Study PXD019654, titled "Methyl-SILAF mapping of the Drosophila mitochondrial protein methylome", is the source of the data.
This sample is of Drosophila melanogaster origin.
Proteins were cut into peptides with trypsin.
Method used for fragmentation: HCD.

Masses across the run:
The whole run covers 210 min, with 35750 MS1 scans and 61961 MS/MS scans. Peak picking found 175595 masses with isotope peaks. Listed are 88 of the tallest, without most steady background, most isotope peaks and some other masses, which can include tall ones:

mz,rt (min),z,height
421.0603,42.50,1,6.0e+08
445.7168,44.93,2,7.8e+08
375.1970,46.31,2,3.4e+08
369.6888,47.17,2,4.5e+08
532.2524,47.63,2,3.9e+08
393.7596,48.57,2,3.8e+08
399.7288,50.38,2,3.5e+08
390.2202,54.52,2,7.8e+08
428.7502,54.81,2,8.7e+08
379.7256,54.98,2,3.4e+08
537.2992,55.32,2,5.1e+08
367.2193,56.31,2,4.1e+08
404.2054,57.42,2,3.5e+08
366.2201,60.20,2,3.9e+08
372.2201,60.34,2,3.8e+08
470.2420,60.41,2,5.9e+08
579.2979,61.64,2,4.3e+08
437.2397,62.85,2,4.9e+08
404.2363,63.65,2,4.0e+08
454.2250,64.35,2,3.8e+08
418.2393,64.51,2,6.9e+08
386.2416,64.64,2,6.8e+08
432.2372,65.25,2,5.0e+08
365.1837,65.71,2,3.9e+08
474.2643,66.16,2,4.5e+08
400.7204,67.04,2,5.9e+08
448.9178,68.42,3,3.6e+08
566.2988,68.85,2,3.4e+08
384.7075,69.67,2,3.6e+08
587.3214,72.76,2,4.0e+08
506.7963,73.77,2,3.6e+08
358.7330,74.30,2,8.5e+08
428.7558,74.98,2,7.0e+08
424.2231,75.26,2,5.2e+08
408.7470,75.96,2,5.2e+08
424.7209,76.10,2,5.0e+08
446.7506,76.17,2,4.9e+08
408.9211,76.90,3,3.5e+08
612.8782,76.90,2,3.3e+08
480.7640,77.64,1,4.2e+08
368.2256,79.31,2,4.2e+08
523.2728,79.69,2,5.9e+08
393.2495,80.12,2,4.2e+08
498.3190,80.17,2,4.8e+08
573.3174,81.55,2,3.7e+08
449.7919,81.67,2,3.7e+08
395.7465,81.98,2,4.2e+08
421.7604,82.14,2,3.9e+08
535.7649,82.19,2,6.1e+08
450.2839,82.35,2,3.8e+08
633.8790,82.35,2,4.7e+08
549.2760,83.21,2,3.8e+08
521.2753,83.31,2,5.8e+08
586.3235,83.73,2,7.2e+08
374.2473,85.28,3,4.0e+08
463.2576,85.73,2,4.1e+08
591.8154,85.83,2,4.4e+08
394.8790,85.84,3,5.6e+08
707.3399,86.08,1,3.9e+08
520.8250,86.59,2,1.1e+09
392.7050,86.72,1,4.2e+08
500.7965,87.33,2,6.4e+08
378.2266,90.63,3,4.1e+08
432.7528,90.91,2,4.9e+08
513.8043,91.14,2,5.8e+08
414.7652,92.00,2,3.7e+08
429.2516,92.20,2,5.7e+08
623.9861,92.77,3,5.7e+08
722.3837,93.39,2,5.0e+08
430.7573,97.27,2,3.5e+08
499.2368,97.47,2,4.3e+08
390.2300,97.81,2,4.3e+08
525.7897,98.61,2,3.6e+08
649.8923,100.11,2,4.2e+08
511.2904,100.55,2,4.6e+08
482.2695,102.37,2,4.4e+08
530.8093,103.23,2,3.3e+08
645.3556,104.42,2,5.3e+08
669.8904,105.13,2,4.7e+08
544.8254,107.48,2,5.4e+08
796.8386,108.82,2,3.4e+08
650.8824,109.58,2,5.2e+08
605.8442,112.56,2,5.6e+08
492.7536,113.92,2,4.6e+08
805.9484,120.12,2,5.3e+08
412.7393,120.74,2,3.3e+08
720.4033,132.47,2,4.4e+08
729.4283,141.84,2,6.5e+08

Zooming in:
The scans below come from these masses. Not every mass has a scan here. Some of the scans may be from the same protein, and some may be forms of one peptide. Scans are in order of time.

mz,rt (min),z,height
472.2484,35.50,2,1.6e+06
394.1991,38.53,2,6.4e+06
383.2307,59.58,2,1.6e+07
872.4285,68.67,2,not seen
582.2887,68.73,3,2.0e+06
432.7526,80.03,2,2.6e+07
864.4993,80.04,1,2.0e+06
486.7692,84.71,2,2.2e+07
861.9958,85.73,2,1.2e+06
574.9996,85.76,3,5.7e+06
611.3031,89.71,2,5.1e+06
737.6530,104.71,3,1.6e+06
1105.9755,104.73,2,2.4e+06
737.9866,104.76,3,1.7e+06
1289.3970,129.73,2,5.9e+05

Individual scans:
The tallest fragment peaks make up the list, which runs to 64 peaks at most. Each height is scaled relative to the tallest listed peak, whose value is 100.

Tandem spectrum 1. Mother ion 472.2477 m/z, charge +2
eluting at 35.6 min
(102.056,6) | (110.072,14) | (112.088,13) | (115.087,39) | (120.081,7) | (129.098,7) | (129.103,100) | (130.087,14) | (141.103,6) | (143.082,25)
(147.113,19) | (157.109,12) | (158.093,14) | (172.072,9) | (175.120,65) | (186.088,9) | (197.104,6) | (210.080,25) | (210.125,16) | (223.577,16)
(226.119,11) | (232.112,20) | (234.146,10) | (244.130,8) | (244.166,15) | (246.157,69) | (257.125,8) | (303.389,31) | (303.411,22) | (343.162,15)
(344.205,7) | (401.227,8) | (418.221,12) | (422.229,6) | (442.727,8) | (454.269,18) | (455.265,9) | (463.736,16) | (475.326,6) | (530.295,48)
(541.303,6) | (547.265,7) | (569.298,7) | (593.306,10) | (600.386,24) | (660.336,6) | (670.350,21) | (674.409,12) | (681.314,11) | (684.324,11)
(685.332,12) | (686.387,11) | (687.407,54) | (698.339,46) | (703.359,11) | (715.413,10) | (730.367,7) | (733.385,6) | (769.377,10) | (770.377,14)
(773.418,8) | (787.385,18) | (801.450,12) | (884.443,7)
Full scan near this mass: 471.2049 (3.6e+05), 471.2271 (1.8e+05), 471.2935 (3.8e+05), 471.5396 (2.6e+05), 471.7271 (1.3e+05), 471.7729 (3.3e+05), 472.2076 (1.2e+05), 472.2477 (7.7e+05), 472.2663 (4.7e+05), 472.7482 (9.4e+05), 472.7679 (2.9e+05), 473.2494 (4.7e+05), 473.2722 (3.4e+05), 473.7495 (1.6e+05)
Assignment: RGHAFEAR (99%)
Fragment ions: Imm-E = 102.056, Imm-H = 110.072, Imm-R-NH3 = 112.088, Imm-F = 120.081, y1-H2O = 157.109, y1-NH3 = 158.093, y1 = 175.120, b2-NH3 = 197.104, y2 = 246.157, b4 = 422.229, p-NH3^2 = 463.736, a5 = 541.303, b5 = 569.298, y5 = 593.306, b6-NH3 = 681.314, b6 = 698.339, y6 = 730.367, b7 = 769.377, y7 = 787.385

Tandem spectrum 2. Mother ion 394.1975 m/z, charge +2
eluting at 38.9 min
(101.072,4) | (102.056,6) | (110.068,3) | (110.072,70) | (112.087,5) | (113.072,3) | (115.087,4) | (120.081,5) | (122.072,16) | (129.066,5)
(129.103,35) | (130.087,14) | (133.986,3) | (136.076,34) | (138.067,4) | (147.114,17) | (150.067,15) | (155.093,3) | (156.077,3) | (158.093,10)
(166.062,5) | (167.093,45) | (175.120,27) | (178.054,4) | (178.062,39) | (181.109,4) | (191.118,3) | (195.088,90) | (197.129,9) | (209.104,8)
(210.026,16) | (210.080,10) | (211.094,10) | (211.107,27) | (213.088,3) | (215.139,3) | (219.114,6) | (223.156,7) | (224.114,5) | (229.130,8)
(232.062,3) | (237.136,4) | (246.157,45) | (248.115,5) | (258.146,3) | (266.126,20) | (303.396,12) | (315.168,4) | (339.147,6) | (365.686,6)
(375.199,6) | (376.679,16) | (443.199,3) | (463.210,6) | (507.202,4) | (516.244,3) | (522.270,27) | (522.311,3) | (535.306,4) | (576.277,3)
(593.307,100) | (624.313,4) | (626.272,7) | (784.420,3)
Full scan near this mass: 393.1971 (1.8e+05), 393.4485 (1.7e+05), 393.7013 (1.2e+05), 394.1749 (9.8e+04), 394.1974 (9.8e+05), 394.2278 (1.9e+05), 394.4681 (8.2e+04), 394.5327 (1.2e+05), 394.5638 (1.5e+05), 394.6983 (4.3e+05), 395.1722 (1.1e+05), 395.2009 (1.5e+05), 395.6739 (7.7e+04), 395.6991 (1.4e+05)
Compared with scan 1, this peptide measures about 156.10 Da lighter. The peaks in common include scan 1's y1, y2 and y5. Shifted by that mass: that scan's b4 to 266.126 (b3 here).
Assignment: GHAFEAR (99%)
Fragment ions: Imm-E = 102.056, Imm-H = 110.072, Imm-R-NH3 = 112.087, Imm-F = 120.081, y1-NH3 = 158.093, a2 = 167.093, y1 = 175.120, int(HA-CO) = 181.109, int(AF-CO) = 191.118, b2 = 195.088, int(HA) = 209.104, int(AF) = 219.114, y2-NH3 = 229.130, y2 = 246.157, b3-H2O = 248.115, b3 = 266.126, y6^2 = 365.686, y3 = 375.199, y4 = 522.270, y5-NH3 = 576.277, y5 = 593.307

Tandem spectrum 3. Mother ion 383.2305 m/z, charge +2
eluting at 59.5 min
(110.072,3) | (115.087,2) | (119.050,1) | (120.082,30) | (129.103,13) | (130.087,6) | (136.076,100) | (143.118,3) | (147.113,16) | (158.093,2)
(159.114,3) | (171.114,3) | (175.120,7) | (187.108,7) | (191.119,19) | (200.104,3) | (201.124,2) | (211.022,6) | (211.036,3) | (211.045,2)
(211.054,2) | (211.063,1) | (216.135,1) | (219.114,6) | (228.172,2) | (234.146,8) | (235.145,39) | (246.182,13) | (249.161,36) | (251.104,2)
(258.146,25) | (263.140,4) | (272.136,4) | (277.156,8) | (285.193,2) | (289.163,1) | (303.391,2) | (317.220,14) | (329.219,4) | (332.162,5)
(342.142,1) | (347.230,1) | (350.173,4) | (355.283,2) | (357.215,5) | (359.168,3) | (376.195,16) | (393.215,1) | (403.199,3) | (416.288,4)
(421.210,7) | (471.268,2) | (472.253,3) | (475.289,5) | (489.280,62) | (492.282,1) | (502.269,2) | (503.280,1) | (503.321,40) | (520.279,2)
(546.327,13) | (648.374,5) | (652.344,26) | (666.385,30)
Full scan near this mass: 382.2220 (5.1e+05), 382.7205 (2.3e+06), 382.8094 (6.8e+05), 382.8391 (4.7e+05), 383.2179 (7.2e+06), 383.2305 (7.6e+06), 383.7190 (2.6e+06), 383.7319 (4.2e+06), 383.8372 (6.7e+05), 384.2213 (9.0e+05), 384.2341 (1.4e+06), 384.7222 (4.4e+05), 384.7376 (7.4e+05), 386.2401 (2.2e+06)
Assignment: VYSVAVK (99%)
Fragment ions: y1-H2O = 129.103, y1-NH3 = 130.087, Imm-Y = 136.076, int(VA-CO) = 143.118, y1 = 147.113, int(SV-CO) = 159.114, int(VA) = 171.114, int(SV) = 187.108, y2-H2O = 228.172, a2 = 235.145, y2 = 246.182, int(YS) = 251.104, int(SVA) = 258.146, b2 = 263.140, y3 = 317.220, b3-H2O = 332.162, b3 = 350.173, int(SVAV) = 357.215, y4 = 416.288, int(YSVA) = 421.210, a5 = 492.282, b5-H2O = 502.269, y5 = 503.321, b5 = 520.279, y6-H2O = 648.374, y6 = 666.385

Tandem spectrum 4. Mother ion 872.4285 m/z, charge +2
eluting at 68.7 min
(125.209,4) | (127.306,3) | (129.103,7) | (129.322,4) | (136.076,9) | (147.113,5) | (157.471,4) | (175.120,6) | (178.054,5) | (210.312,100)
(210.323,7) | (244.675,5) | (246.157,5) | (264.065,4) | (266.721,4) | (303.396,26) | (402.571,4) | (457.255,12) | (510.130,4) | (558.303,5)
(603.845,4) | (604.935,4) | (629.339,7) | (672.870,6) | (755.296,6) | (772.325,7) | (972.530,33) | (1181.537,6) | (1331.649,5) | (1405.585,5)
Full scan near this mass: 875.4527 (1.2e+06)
Assignment: NGNKDQDPFVATPNAR (90%)
Fragment ions: y1 = 175.120, y2 = 246.157, y4 = 457.255, y5 = 558.303, y6 = 629.339, b7-NH3 = 755.296, b7 = 772.325, y9 = 972.530

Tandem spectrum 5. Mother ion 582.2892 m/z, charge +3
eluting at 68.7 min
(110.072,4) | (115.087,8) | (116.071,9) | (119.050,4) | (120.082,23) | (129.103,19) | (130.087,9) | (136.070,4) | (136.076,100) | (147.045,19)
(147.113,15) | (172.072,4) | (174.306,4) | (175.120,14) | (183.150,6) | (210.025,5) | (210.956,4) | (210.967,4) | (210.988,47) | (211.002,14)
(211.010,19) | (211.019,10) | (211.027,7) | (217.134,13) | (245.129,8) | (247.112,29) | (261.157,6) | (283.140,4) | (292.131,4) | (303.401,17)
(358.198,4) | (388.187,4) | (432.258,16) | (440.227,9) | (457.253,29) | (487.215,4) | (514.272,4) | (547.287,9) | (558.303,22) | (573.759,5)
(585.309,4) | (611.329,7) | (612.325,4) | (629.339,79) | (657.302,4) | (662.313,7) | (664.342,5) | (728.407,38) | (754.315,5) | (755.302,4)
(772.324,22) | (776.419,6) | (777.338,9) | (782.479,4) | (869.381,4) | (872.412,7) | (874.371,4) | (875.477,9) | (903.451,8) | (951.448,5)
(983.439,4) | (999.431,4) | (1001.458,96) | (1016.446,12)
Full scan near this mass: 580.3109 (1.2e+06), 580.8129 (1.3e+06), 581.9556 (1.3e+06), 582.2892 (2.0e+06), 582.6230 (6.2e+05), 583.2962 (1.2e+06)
Assignment: NGNKDQDPFVATPNAR via the M+1 peak (99%)
Fragment ions: Imm-F = 120.082, b2 = 172.072, y1 = 175.120, int(PNA) = 283.140, y4-NH3 = 440.227, y4 = 457.253, int(KDQD) = 487.215, y5 = 558.303, y6-H2O = 611.329, y6 = 629.339, b6 = 657.302, y7 = 728.407, b7-H2O = 754.315, b7-NH3 = 755.302, b7 = 772.324, b8 = 869.381, y8 = 875.477, b9 = 1016.446

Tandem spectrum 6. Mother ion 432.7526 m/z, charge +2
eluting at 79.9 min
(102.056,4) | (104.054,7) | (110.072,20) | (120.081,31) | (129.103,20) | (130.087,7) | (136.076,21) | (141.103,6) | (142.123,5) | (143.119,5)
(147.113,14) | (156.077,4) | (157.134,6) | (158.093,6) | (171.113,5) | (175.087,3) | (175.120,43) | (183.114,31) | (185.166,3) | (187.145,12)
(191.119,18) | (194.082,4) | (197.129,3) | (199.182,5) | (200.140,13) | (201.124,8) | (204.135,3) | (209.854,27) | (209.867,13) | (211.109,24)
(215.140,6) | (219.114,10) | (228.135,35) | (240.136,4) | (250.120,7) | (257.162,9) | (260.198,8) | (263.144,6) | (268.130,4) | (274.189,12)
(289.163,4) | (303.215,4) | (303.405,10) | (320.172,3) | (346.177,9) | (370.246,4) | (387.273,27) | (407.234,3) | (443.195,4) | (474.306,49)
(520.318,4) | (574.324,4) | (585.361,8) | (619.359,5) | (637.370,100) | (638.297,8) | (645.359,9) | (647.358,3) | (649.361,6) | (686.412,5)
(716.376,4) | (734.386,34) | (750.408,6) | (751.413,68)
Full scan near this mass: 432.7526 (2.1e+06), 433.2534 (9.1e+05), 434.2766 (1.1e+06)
Assignment: LNYSLVR (99%)
Fragment ions: Imm-Y = 136.076, y1-NH3 = 158.093, y1 = 175.120, int(SL-H2O) = 183.114, a2 = 200.140, int(SL) = 201.124, b2-NH3 = 211.109, b2 = 228.135, y2-NH3 = 257.162, y2 = 274.189, y3-NH3 = 370.246, y3 = 387.273, y4 = 474.306, y5-H2O = 619.359, y5 = 637.370, y6-NH3 = 734.386, y6 = 751.413

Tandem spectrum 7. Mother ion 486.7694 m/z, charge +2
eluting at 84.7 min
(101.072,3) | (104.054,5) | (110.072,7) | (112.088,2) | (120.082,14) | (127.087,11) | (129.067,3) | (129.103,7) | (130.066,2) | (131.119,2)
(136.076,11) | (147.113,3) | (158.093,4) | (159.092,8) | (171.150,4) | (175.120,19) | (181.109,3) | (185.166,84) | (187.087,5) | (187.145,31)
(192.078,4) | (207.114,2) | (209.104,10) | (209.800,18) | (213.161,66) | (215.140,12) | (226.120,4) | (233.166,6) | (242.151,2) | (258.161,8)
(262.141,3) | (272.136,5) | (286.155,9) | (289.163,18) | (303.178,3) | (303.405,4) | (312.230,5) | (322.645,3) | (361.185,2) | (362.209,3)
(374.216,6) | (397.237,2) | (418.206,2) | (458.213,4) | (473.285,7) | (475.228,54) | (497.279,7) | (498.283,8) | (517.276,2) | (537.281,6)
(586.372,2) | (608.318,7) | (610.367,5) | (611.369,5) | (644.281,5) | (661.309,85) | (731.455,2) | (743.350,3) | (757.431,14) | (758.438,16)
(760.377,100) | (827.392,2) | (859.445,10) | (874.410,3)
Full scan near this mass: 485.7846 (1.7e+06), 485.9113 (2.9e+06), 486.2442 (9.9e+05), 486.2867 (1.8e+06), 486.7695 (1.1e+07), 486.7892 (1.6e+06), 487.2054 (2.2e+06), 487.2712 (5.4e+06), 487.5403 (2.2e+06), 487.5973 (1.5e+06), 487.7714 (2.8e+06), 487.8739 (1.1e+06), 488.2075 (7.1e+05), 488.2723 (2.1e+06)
Assignment: LVVWGENR (99%)
Fragment ions: Imm-R-NH3 = 112.088, y1-NH3 = 158.093, Imm-W = 159.092, y1 = 175.120, a2 = 185.166, b2 = 213.161, int(VW-CO) = 258.161, y2-NH3 = 272.136, int(VW) = 286.155, y2 = 289.163, b3 = 312.230, y5-NH3^2 = 322.645, y3 = 418.206, y4 = 475.228, y5-NH3 = 644.281, y5 = 661.309, y6-NH3 = 743.350, y6 = 760.377, y7 = 859.445
Likely co-fragmented peptide: AGAGSATLSMAYAGAR/3 at m/z 485.58, with b2 = 129.067, y3 = 303.178, y4 = 374.216, y5 = 537.281, y6 = 608.318

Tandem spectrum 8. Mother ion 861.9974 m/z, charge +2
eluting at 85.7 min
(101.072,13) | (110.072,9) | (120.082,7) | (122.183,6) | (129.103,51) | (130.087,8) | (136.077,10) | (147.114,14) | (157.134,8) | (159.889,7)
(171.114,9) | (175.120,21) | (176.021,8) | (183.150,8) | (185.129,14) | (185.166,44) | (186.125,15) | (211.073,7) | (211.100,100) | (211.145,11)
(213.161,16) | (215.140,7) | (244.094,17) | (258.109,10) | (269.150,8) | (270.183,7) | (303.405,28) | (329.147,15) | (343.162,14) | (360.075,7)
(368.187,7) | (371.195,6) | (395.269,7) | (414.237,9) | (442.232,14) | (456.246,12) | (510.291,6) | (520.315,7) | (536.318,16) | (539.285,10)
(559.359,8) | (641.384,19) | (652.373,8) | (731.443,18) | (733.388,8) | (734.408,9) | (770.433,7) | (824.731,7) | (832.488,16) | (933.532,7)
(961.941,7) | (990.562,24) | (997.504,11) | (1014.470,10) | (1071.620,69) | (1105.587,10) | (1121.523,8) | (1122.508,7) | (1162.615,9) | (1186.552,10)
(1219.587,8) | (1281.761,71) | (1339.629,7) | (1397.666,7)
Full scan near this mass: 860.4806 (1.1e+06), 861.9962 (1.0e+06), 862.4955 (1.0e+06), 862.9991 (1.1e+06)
Assignment: IAAGEPLPLKQSEITR (90%)
Fragment ions: Imm-Q = 101.072, a2 = 157.134, y1 = 175.120, b2 = 185.129, int(AGE) = 258.109, int(AAGE) = 329.147, a5 = 414.237, b5 = 442.232, y9^2 = 536.318, b6 = 539.285, y11^2 = 641.384, b7 = 652.373, y6 = 733.388, y13^2 = 734.408, y9 = 1071.620, y11 = 1281.761

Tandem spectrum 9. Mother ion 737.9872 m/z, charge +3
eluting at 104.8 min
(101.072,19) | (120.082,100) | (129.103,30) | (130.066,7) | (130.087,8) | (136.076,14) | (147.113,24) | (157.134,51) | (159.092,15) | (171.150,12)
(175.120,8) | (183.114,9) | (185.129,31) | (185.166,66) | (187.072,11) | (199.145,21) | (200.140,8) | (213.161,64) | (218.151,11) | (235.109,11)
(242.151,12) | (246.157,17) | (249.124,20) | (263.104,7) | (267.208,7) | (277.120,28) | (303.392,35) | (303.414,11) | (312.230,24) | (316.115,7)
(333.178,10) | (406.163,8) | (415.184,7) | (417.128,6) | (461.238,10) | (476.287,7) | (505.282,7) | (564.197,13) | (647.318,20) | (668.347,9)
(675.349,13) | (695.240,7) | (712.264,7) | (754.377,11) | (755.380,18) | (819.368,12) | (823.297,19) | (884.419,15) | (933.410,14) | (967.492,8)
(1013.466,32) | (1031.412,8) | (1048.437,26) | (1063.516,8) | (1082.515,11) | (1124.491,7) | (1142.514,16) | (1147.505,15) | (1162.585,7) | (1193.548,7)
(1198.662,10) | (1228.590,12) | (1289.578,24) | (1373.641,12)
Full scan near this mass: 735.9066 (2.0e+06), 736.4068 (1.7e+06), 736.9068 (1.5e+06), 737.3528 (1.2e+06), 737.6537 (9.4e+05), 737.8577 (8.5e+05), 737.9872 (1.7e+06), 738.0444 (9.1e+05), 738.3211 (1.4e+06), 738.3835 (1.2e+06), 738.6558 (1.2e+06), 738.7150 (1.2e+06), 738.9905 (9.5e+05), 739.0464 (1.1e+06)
Assignment: FDGEDMQIQVDNGDWQDAK via the M+1 peak (99%)
Fragment ions: Imm-Q = 101.072, Imm-F = 120.082, y1-H2O = 129.103, y1-NH3 = 130.087, y1 = 147.113, Imm-W = 159.092, y2-H2O = 200.140, y2 = 218.151, a2 = 235.109, b2 = 263.104, y3 = 333.178, int(DGED) = 417.128, y4 = 461.238, b5 = 564.197, y5 = 647.318, b6 = 695.240, y7 = 819.368, b7 = 823.297, y8 = 933.410, y9-NH3 = 1031.412, y9 = 1048.437, y10 = 1147.505

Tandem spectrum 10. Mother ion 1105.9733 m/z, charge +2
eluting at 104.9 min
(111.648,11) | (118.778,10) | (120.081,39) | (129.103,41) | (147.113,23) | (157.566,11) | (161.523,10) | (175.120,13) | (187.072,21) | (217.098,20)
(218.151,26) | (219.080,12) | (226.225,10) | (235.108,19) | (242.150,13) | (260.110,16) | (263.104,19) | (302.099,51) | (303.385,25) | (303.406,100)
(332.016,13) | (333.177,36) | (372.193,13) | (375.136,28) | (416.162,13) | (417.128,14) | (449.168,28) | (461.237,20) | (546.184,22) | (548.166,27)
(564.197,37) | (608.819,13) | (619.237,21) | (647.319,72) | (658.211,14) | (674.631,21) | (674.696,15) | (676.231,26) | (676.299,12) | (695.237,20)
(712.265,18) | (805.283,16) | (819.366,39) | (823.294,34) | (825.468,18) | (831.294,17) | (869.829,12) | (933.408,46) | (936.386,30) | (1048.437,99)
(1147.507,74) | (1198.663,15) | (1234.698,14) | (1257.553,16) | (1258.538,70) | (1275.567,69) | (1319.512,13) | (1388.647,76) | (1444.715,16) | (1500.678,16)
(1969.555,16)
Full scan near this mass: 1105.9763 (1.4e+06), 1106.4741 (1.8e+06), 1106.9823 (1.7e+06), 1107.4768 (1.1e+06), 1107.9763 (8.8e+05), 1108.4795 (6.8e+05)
Assignment: FDGEDMQIQVDNGDWQDAK (99%)
Fragment ions: Imm-F = 120.081, y1-H2O = 129.103, y1 = 147.113, int(GE) = 187.072, y2 = 218.151, a2 = 235.108, int(QI) = 242.150, int(MQ) = 260.110, b2 = 263.104, int(DGE) = 302.099, y3 = 333.177, int(DMQ) = 375.136, int(DGED) = 417.128, b4 = 449.168, y4 = 461.237, b5-H2O = 546.184, b5 = 564.197, y5 = 647.319, b6 = 695.237, b7-H2O = 805.283, y7 = 819.366, b7 = 823.294, y8 = 933.408, b8 = 936.386, y9 = 1048.437, y10 = 1147.507, y11-H2O = 1257.553, y11-NH3 = 1258.538, y11 = 1275.567, y12 = 1388.647

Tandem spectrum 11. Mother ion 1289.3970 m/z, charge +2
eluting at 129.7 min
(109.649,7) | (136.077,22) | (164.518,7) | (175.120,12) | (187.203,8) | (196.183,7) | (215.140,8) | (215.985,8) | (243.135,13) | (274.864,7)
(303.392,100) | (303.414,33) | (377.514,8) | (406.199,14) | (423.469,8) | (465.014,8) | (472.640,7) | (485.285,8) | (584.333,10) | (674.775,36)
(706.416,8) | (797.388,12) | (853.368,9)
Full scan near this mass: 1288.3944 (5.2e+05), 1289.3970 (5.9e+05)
Assignment: unassigned

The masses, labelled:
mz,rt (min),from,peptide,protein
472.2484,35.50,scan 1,RGHAFEAR,Mccc1
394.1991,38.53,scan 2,GHAFEAR,Mccc1
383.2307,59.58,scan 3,VYSVAVK,Mccc1
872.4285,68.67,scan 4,NGNKDQDPFVATPNAR,Mccc1
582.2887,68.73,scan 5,NGNKDQDPFVATPNAR via the M+1 peak,Mccc1
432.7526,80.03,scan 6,LNYSLVR,Mccc1
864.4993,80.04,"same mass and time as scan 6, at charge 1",LNYSLVR,Mccc1
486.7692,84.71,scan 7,LVVWGENR,Mccc1
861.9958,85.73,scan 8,IAAGEPLPLKQSEITR,Mccc1
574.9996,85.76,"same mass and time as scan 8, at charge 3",IAAGEPLPLKQSEITR,Mccc1
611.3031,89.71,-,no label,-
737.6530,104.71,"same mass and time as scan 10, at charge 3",FDGEDMQIQVDNGDWQDAK,Mccc1
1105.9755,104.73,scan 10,FDGEDMQIQVDNGDWQDAK,Mccc1
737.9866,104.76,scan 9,FDGEDMQIQVDNGDWQDAK via the M+1 peak,Mccc1
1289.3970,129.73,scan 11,no label,-

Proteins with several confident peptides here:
- Scans 1, 2, 3, 4, 5, 6, 7, 8, 9 and 10: 8 peptides of GM14617p (Mccc1, Q9V9T5). These scans cover residues 341-364, 416-423, 504-526 and 536-561 of its 698 residues.